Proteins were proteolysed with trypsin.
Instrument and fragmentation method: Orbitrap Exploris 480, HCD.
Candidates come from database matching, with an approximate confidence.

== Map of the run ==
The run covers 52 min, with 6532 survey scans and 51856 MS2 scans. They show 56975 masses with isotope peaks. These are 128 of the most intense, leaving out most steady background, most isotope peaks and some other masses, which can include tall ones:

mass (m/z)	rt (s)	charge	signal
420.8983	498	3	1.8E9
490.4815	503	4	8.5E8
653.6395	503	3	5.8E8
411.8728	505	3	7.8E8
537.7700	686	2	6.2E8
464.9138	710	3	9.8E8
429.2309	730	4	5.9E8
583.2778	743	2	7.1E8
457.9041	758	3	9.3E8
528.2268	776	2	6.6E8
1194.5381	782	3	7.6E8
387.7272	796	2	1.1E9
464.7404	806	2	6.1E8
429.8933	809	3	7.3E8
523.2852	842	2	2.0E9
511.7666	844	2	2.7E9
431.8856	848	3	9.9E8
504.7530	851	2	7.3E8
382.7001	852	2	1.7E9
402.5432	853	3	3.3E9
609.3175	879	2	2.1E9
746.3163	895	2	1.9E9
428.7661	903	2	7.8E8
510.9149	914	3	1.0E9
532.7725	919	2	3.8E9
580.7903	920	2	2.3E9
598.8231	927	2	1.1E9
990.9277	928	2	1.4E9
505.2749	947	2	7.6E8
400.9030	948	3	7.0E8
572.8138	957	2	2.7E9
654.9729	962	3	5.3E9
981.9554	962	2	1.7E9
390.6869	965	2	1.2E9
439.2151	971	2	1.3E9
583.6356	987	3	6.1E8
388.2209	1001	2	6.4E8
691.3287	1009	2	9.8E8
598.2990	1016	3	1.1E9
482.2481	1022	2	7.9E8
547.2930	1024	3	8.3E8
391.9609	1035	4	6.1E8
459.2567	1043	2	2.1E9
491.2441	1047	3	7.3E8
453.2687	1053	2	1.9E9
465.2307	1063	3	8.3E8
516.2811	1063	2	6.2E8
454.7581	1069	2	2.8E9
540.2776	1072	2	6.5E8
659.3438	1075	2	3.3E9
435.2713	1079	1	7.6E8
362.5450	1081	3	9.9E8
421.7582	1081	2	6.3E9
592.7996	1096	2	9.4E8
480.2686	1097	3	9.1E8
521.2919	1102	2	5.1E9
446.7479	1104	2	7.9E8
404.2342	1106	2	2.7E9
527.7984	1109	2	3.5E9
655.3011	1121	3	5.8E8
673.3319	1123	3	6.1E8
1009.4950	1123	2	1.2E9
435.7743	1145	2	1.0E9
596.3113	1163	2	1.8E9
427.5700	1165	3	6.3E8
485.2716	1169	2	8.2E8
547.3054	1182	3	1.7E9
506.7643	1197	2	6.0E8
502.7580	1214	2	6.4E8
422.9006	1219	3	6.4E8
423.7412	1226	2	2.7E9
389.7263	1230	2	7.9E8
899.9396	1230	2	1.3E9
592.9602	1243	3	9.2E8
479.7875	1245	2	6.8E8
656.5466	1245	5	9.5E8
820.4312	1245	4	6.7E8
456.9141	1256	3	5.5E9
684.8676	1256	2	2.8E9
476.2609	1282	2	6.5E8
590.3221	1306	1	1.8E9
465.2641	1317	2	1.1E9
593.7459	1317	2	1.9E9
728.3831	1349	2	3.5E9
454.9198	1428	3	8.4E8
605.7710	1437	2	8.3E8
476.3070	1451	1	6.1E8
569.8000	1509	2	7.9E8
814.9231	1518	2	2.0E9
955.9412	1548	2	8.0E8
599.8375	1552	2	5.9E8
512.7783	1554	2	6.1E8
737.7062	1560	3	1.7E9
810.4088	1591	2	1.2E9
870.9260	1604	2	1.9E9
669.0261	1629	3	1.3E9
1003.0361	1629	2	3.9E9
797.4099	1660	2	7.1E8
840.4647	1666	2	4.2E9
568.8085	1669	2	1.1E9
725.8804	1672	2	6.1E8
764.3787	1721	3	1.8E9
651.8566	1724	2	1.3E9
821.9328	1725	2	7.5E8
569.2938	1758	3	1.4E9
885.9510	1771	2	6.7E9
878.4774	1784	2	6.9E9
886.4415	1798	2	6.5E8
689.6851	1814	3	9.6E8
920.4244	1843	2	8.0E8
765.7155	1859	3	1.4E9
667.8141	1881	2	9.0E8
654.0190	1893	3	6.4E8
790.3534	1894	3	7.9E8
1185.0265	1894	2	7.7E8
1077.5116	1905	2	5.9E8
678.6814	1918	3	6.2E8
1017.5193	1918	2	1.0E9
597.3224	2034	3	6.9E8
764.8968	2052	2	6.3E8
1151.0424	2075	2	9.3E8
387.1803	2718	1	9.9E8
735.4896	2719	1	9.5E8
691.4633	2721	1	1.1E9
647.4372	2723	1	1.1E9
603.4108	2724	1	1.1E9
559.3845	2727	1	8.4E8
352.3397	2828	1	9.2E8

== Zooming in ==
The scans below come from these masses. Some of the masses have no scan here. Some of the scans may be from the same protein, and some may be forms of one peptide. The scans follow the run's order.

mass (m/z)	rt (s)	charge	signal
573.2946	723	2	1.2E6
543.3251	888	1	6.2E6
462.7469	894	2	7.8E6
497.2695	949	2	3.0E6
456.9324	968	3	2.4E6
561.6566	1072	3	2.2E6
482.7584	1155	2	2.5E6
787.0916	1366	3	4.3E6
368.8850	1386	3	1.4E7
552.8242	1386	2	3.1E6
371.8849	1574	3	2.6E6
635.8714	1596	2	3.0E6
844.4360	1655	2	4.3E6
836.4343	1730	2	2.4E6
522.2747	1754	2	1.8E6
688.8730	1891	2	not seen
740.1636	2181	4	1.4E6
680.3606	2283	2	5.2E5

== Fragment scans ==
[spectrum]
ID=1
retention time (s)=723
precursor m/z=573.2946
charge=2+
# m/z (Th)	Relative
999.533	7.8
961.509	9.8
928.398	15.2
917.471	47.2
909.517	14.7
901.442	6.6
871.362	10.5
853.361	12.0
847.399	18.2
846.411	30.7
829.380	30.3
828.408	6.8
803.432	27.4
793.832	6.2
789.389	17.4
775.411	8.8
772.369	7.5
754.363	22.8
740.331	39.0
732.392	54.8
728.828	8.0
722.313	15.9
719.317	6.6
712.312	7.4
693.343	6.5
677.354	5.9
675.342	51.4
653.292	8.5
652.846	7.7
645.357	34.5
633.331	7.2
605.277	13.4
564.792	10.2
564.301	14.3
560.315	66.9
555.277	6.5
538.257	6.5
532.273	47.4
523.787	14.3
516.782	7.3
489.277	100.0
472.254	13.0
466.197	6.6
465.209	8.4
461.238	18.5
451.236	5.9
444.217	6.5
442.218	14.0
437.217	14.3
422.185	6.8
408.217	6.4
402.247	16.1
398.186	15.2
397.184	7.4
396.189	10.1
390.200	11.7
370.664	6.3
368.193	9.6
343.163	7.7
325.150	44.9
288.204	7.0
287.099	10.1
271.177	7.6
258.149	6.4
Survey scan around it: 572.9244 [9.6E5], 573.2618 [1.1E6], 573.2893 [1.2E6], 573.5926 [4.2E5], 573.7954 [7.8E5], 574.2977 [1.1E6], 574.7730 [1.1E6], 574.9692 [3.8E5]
Top hit: EVNASIAANEK
Confidence in the match: 99%
Explained peaks:
* 390.20 = y(3)
* 461.24 = y(4)
* 532.27 = y(5)
* 645.36 = y(6)
* 732.39 = y(7)
* 803.43 = y(8)
* 917.47 = y(9)
* 343.16 = b(3)
* 258.15 = y(2)-H2O
* 325.15 = b(3)-H2O
* 396.19 = b(4)-H2O

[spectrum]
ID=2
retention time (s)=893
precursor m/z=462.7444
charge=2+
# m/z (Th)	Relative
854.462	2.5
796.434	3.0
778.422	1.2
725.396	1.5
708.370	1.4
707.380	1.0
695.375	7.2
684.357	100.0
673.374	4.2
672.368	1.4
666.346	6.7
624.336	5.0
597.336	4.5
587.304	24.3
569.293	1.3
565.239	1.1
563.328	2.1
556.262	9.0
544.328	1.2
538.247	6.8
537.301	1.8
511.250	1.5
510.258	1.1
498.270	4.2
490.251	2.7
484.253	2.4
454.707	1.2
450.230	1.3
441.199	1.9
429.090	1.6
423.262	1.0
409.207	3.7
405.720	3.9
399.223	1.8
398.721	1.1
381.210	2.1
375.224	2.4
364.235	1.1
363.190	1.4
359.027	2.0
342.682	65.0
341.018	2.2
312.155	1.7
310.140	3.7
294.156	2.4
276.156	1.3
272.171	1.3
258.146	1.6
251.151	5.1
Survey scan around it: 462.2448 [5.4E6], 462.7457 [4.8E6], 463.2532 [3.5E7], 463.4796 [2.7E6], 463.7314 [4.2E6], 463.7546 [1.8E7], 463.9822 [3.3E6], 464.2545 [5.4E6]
Top hit: QTASNYLK
Confidence in the match: 85%
Explained peaks:
* 423.26 = y(3)
* 537.30 = y(4)
* 624.34 = y(5)
* 695.38 = y(6)
* 796.43 = y(7)
* 398.72 = y(7)(2+)
* 778.42 = y(7)-H2O
Likely co-fragmented peptide: AGLPPDVEK (2+, m/z 463.25): y(2) 276.16, y(3) 375.22, y(4) 490.25, y(5) 587.30, y(6) 684.36, y(8) 854.46

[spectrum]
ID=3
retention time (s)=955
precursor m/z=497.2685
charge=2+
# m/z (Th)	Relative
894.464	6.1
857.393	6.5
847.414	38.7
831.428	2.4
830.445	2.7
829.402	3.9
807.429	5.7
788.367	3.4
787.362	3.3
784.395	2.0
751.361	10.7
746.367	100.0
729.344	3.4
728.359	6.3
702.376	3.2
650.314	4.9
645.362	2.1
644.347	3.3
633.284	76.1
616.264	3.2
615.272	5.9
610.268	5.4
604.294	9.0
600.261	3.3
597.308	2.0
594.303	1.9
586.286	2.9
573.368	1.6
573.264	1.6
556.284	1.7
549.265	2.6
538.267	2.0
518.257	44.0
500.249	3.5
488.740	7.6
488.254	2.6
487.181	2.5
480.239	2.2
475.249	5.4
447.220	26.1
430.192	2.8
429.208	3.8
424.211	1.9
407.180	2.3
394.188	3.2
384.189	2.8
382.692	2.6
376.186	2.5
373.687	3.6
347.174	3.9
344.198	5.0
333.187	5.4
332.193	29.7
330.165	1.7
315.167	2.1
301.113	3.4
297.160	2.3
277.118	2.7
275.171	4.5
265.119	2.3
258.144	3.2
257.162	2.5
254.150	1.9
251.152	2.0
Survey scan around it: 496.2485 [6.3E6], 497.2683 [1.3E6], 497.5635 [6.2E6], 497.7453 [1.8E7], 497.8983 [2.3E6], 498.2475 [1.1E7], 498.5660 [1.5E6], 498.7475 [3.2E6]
Top hit: VSSM(ox)LEAIK
Confidence in the match: 35%
Explained peaks:
* 573.37 = y(5)
* 807.43 = y(7)
* 894.46 = y(8)
* 847.41 = b(8)
* 702.38 = y(6)-H2O
* 829.40 = b(8)-H2O
* 488.25 = precursor-H2O(2+)

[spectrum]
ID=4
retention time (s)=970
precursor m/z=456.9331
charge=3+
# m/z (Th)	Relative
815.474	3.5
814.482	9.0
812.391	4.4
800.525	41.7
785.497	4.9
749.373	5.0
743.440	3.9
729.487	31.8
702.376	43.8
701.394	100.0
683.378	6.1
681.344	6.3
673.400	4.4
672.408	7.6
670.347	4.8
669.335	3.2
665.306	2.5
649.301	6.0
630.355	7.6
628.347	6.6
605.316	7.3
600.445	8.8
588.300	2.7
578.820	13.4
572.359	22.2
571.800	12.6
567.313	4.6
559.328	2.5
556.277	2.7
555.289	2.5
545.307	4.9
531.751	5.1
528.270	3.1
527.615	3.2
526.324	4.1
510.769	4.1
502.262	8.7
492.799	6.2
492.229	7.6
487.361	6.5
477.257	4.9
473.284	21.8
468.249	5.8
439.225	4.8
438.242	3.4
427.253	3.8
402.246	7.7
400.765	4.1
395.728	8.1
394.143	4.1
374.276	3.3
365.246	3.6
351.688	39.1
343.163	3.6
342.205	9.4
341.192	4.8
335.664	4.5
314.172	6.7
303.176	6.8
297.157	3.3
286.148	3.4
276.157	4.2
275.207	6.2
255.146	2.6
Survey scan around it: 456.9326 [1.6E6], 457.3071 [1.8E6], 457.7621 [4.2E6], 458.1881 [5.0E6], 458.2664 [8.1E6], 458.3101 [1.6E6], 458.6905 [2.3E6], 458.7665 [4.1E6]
Top hit: IVGDGIAIKPSGNK
Confidence in the match: 90%
Explained peaks:
* 502.26 = y(5)
* 630.36 = y(6)
* 743.44 = y(7)
* 814.48 = y(8)
* 492.80 = y(10)(2+)
* 578.82 = y(12)(2+)
* 628.35 = y(13)(2+)

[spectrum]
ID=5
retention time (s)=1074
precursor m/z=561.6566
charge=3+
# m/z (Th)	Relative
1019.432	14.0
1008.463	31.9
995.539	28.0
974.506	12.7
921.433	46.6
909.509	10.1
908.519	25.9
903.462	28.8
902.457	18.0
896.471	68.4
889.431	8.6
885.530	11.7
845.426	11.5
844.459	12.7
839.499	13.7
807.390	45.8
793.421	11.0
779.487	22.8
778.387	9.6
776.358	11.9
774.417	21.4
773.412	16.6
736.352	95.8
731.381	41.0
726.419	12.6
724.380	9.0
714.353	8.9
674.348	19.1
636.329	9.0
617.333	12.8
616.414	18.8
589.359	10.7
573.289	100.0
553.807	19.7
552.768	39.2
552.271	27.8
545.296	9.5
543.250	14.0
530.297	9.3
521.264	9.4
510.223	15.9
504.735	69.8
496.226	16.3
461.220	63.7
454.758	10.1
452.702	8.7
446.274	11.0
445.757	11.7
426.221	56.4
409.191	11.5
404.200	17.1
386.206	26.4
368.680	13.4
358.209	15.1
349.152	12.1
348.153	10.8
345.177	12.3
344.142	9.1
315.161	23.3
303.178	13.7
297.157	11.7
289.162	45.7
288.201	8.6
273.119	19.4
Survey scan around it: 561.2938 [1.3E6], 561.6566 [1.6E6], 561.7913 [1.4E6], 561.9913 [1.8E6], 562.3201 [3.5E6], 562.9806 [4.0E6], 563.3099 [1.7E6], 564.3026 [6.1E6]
Top hit: IVKQEQILNSNIAGR
Confidence in the match: 90%
Explained peaks:
* 303.18 = y(3)
* 530.30 = y(5)
* 617.33 = y(6)
* 731.38 = y(7)
* 844.46 = y(8)
* 726.42 = b(6)
* 839.50 = b(7)
* 714.35 = y(7)-NH3
Likely co-fragmented peptide: FAEVEQEIR (2+, m/z 560.79): y(2) 288.20, b(3) 348.15, y(5) 674.35, y(6) 773.41, y(7) 902.46

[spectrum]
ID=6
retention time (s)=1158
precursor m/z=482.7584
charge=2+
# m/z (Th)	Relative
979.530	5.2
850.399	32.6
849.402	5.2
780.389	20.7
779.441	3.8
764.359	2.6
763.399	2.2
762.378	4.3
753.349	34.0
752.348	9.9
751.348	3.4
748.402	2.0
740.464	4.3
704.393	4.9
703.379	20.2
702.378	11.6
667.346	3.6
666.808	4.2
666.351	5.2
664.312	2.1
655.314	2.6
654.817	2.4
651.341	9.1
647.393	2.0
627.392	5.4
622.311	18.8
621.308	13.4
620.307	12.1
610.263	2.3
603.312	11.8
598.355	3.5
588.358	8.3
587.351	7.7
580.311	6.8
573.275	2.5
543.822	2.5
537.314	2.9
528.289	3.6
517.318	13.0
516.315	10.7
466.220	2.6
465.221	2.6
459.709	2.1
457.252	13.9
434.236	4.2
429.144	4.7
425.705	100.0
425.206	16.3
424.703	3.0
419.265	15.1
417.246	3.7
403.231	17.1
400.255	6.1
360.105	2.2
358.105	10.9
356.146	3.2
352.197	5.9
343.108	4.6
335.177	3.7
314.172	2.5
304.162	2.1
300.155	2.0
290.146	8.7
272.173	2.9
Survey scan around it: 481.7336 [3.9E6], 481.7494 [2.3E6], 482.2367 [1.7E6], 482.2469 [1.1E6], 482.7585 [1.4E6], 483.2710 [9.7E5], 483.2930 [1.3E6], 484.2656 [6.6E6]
Top hit: none found

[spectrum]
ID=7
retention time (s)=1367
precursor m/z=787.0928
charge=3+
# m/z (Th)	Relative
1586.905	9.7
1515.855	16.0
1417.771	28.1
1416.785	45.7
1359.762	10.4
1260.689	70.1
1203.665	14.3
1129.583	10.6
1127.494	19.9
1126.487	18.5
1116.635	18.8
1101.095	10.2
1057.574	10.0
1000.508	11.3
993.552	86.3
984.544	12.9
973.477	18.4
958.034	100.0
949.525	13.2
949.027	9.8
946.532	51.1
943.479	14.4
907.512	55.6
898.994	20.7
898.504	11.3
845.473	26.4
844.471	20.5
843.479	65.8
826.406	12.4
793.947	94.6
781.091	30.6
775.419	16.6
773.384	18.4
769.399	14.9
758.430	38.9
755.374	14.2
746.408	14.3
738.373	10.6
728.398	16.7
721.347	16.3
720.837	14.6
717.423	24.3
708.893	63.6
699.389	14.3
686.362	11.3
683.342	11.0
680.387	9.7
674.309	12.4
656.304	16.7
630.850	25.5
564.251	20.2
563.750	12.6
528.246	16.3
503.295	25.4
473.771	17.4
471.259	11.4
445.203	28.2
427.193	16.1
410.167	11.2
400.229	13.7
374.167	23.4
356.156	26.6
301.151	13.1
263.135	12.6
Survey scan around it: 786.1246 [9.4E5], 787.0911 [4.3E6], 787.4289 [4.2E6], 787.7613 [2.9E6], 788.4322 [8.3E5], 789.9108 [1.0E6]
Top hit: TGSQATQVAVGVGSGITQTINNKK
Confidence in the match: 99%
Explained peaks:
* 503.30 = y(4)
* 717.42 = y(6)
* 845.47 = y(7)
* 946.53 = y(8)
* 473.77 = y(8)(2+)
* 1116.64 = y(10)
* 1203.67 = y(11)
* 1260.69 = y(12)
* 630.85 = y(12)(2+)
* 1359.76 = y(13)
* 680.39 = y(13)(2+)
* 1416.79 = y(14)
* 708.89 = y(14)(2+)
* 1515.86 = y(15)
* 758.43 = y(15)(2+)
* 1586.91 = y(16)
* 793.95 = y(16)(2+)
* 843.48 = y(17)(2+)
* 907.51 = y(18)(2+)
* 958.03 = y(19)(2+)
* 993.55 = y(20)(2+)
* 1057.57 = y(21)(2+)
* 1101.10 = y(22)(2+)
* 374.17 = b(4)
* 445.20 = b(5)
* 674.31 = b(7)
* 773.38 = b(8)
* 943.48 = b(10)
* 1000.51 = b(11)
* 898.50 = y(18)-H2O(2+)
* 898.99 = y(18)-NH3(2+)
* 949.03 = y(19)-H2O(2+)
* 949.53 = y(19)-NH3(2+)
* 984.54 = y(20)-H2O(2+)
* 356.16 = b(4)-H2O
* 427.19 = b(5)-H2O
* 528.25 = b(6)-H2O
* 656.30 = b(7)-H2O
* 755.37 = b(8)-H2O
* 826.41 = b(9)-H2O
* 781.09 = precursor-H2O(3+)
* 301.15 = int. QAT

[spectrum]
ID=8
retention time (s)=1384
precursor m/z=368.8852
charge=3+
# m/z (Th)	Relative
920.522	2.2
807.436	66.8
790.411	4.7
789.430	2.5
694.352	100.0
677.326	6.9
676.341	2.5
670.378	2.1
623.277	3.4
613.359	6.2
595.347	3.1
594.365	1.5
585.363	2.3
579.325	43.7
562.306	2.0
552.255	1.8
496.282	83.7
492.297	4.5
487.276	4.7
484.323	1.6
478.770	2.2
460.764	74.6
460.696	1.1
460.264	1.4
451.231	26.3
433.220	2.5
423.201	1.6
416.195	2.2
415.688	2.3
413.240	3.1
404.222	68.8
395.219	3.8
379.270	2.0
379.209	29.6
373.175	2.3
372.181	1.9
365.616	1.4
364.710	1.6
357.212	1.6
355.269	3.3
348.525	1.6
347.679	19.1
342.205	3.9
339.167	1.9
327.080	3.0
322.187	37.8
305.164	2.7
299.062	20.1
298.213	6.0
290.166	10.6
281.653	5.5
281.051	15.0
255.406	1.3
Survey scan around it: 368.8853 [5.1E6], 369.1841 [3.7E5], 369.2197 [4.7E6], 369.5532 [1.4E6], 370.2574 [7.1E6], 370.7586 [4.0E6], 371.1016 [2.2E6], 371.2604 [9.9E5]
Top hit: LALLDKEFR
Confidence in the match: 99%
Explained peaks:
* 322.19 = y(2)
* 451.23 = y(3)
* 579.33 = y(4)
* 290.17 = y(4)(2+)
* 694.35 = y(5)
* 347.68 = y(5)(2+)
* 807.44 = y(6)
* 404.22 = y(6)(2+)
* 920.52 = y(7)
* 460.76 = y(7)(2+)
* 496.28 = y(8)(2+)
* 298.21 = b(3)
* 305.16 = y(2)-NH3
* 433.22 = y(3)-H2O
* 281.65 = y(4)-NH3(2+)
* 676.34 = y(5)-H2O
* 677.33 = y(5)-NH3
* 339.17 = y(5)-NH3(2+)
* 789.43 = y(6)-H2O
* 790.41 = y(6)-NH3
* 395.22 = y(6)-H2O(2+)
* 487.28 = y(8)-H2O(2+)
* 342.21 = int. LLD
* 357.21 = int. LDK
* 413.24 = int. ALLD

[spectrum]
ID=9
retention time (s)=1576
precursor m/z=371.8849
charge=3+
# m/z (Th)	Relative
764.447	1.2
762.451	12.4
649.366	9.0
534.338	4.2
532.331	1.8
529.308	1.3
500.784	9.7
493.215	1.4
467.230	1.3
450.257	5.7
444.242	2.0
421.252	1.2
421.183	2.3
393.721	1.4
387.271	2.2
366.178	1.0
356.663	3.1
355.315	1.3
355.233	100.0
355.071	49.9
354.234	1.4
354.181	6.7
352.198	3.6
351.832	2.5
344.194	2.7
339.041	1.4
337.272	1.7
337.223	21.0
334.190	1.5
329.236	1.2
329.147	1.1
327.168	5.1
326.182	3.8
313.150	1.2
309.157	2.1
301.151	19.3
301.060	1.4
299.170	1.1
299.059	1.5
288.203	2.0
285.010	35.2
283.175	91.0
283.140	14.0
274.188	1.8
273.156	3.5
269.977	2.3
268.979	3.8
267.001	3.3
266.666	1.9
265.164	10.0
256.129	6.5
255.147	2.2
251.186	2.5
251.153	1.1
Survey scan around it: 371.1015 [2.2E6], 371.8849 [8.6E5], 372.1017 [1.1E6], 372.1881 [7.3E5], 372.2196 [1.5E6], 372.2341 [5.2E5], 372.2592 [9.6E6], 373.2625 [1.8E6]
Top hit: LTHIDFVRI
Confidence in the match: 90%
Explained peaks:
* 288.20 = y(2)
* 387.27 = y(3)
* 534.34 = y(4)
* 649.37 = y(5)
* 762.45 = y(6)
* 450.26 = y(7)(2+)
* 500.78 = y(8)(2+)
* 352.20 = b(3)
* 334.19 = b(3)-H2O

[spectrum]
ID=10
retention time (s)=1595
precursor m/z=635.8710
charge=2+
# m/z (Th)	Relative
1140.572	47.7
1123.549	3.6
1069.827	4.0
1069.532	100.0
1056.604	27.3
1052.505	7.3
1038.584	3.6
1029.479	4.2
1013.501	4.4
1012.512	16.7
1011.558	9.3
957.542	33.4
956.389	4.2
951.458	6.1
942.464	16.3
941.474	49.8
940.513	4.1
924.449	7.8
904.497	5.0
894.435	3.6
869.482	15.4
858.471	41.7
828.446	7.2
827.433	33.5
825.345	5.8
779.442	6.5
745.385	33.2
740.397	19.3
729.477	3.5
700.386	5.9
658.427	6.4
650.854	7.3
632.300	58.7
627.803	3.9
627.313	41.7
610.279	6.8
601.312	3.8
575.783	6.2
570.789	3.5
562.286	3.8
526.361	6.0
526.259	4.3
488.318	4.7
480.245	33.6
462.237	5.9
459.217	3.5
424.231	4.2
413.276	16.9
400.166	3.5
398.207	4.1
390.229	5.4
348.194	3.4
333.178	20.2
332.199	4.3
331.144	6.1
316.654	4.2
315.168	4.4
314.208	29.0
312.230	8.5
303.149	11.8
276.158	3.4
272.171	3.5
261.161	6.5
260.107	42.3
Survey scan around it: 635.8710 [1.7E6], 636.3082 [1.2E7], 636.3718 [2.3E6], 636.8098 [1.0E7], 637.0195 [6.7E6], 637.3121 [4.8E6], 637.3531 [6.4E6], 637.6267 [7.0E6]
Top hit: TIVVILPSSGER
Confidence in the match: 90%
Explained peaks:
* 632.30 = y(6)
* 316.65 = y(6)(2+)
* 745.39 = y(7)
* 858.47 = y(8)
* 957.54 = y(9)
* 1056.60 = y(10)
* 314.21 = b(3)
* 413.28 = b(4)
* 526.36 = b(5)
* 940.51 = y(9)-NH3
* 312.23 = int. IVV

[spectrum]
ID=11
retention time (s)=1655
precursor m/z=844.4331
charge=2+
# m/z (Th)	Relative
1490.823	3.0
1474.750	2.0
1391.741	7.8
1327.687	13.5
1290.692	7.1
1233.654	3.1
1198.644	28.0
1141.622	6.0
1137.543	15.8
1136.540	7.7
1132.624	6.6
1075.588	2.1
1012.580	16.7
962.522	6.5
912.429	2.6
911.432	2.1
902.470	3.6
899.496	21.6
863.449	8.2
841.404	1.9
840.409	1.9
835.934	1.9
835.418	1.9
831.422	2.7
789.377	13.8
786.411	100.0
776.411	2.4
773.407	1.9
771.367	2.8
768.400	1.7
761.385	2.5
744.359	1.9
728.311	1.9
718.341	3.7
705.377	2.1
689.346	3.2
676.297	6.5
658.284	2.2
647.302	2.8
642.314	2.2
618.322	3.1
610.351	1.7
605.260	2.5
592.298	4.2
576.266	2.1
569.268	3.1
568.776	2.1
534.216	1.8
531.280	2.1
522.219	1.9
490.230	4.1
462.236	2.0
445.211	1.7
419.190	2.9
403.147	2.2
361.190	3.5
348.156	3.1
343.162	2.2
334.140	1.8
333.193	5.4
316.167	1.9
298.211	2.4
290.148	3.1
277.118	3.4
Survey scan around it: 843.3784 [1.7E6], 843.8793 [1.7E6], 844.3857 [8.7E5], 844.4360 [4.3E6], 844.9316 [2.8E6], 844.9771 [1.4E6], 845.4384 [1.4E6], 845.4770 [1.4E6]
Top hit: unknown

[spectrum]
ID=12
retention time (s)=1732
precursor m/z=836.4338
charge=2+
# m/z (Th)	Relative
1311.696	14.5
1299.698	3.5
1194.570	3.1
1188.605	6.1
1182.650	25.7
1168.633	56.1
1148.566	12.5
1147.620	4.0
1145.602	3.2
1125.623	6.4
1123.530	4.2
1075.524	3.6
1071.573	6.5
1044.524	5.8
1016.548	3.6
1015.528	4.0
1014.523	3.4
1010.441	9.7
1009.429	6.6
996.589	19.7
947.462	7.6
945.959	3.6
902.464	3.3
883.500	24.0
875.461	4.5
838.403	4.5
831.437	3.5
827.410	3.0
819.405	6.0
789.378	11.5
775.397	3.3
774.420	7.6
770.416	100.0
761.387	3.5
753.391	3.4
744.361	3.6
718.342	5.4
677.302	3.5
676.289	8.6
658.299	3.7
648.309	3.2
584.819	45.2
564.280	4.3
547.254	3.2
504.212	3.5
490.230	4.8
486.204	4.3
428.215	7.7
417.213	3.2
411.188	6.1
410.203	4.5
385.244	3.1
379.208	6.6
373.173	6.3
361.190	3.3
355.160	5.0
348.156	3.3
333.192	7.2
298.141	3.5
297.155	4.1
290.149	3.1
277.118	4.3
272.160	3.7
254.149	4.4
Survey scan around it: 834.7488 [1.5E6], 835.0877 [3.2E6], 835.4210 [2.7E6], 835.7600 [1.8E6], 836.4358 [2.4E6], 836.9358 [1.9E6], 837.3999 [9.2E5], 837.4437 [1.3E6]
Top hit: AAAFEGELIPAAQIDR
Confidence in the match: 90%
Explained peaks:
* 290.15 = y(2)
* 770.42 = y(7)
* 883.50 = y(8)
* 996.59 = y(9)
* 1125.62 = y(10)
* 1182.65 = y(11)
* 1311.70 = y(12)
* 361.19 = b(4)
* 490.23 = b(5)
* 547.25 = b(6)
* 676.29 = b(7)
* 789.38 = b(8)
* 902.46 = b(9)
* 753.39 = y(7)-NH3
* 333.19 = a(4)
* 761.39 = a(8)
* 277.12 = int. FE
* 348.16 = int. AFE
* 428.22 = int. AQID

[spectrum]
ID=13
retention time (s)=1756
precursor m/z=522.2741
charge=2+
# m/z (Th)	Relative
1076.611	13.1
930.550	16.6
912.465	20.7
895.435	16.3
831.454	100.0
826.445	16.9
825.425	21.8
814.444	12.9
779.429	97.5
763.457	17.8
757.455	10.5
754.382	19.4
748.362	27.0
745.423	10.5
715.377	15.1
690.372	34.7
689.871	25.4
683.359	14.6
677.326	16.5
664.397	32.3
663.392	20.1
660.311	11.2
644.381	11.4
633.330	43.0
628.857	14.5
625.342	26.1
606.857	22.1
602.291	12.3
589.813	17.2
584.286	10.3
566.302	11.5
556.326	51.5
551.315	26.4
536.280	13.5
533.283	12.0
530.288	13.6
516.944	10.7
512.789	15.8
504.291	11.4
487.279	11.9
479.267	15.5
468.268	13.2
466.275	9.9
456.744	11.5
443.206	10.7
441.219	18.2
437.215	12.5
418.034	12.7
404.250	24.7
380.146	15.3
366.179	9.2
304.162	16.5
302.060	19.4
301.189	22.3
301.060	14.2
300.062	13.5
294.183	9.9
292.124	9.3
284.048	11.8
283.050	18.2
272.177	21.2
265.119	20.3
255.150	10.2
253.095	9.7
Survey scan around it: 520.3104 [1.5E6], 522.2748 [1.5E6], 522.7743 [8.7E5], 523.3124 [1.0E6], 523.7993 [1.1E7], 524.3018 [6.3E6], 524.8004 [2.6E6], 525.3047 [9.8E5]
Top hit: TYDLQYIK
Confidence in the match: 90%
Explained peaks:
* 551.32 = y(4)
* 664.40 = y(5)
* 779.43 = y(6)
* 265.12 = b(2)
* 380.15 = b(3)

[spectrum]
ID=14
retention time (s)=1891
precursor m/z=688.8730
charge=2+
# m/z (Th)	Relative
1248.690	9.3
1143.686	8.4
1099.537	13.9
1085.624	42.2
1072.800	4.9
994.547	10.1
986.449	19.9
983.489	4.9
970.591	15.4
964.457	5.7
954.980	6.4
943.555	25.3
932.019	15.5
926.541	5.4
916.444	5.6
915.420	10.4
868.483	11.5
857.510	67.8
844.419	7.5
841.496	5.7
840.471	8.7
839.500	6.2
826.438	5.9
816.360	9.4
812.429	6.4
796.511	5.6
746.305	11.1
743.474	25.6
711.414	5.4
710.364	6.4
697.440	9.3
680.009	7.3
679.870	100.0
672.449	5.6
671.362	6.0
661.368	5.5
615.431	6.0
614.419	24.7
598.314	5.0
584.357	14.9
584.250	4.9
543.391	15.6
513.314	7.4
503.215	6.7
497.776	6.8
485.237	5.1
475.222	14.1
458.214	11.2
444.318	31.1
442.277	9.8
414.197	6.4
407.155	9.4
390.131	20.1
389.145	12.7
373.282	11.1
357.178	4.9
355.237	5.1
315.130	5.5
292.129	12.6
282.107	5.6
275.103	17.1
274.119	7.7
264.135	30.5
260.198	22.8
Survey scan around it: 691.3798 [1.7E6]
Top hit: QYDINEAVALLK
Confidence in the match: 99%
Explained peaks:
* 260.20 = y(2)
* 373.28 = y(3)
* 444.32 = y(4)
* 543.39 = y(5)
* 614.42 = y(6)
* 743.47 = y(7)
* 857.51 = y(8)
* 970.59 = y(9)
* 1085.62 = y(10)
* 1248.69 = y(11)
* 292.13 = b(2)
* 407.16 = b(3)
* 839.50 = y(8)-H2O
* 840.47 = y(8)-NH3
* 274.12 = b(2)-H2O
* 275.10 = b(2)-NH3
* 389.15 = b(3)-H2O
* 390.13 = b(3)-NH3
* 503.22 = b(4)-NH3
* 746.31 = b(6)-NH3
* 816.36 = b(7)-H2O
* 915.42 = b(8)-H2O
* 986.45 = b(9)-H2O
* 1099.54 = b(10)-H2O
* 264.14 = a(2)
* 679.87 = precursor-H2O(2+)
* 315.13 = int. NEA
* 355.24 = int. AVAL
* 357.18 = int. INE
* 414.20 = int. NEAV

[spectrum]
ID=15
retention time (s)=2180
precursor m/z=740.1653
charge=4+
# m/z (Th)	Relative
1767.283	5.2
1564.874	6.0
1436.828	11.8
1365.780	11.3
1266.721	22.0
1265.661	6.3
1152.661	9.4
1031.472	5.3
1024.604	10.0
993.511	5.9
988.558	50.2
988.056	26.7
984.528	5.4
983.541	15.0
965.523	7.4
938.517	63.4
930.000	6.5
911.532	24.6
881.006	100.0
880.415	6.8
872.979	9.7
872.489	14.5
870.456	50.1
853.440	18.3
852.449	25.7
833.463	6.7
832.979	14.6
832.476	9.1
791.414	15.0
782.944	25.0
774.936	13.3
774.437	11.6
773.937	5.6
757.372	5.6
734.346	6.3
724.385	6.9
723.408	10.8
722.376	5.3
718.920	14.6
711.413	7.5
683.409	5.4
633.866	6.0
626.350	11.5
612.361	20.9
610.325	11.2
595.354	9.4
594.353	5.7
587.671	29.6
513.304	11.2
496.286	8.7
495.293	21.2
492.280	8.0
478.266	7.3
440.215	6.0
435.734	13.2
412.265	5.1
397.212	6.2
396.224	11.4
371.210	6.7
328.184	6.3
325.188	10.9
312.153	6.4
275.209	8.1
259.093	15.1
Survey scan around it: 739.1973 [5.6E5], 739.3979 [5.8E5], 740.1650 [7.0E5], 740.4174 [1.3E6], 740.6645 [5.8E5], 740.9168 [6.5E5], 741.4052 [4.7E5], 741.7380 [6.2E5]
Top hit: VLRDGDTLIVQVKERPTIASITFSGNK
Confidence in the match: 60%
Explained peaks:
* 853.44 = y(8)
* 938.52 = y(17)(2+)
* 988.06 = y(18)(2+)
* 757.37 = b(7)
* 870.46 = b(8)
* 435.73 = b(8)(2+)
* 983.54 = b(9)
* 492.28 = b(9)(2+)
* 930.00 = y(17)-NH3(2+)
* 852.45 = b(8)-H2O
* 965.52 = b(9)-H2O
* 774.94 = b(14)-H2O(2+)
* 988.56 = y(18)(2+) 13C

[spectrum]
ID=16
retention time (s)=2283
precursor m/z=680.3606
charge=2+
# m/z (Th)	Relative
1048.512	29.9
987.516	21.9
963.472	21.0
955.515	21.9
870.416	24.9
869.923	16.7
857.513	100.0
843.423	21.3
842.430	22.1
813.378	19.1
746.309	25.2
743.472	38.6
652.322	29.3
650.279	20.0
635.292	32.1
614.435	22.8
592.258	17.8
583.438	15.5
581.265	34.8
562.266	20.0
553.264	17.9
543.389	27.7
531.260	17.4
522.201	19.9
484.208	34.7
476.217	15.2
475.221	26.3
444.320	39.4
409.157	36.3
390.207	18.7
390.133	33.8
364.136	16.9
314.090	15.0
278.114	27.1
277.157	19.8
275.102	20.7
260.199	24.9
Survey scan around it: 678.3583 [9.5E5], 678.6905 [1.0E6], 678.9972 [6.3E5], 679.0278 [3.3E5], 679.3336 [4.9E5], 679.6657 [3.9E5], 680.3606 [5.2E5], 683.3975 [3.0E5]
Compared with scan 14, the neutral mass is about 17.02 Da lighter. Shared peaks include scan 14's y(2), y(4), y(5), y(7) and y(8). Moved by the same mass: that scan's b(2) to 275.10, b(3) to 390.13.
Top hit: (pyro)-QYDINEAVALLK
Confidence in the match: 99%
Explained peaks:
* 260.20 = y(2)
* 444.32 = y(4)
* 543.39 = y(5)
* 614.44 = y(6)
* 743.47 = y(7)
* 857.51 = y(8)
* 275.10 = b(2)
* 390.13 = b(3)
* 746.31 = b(6)

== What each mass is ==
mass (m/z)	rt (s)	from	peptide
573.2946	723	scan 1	EVNASIAANEK
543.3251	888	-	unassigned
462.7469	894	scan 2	QTASNYLK
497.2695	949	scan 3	VSSM(ox)LEAIK (only a guess)
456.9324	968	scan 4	IVGDGIAIKPSGNK
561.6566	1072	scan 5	IVKQEQILNSNIAGR
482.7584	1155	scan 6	unassigned
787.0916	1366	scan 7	TGSQATQVAVGVGSGITQTINNKK
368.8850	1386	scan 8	LALLDKEFR
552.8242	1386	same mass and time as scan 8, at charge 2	LALLDKEFR
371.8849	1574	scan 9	LTHIDFVRI
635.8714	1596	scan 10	TIVVILPSSGER
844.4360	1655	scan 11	unassigned
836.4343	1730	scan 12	AAAFEGELIPAAQIDR
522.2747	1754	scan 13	TYDLQYIK
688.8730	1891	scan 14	QYDINEAVALLK
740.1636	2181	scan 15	VLRDGDTLIVQVKERPTIASITFSGNK (uncertain)
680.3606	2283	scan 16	(pyro)-QYDINEAVALLK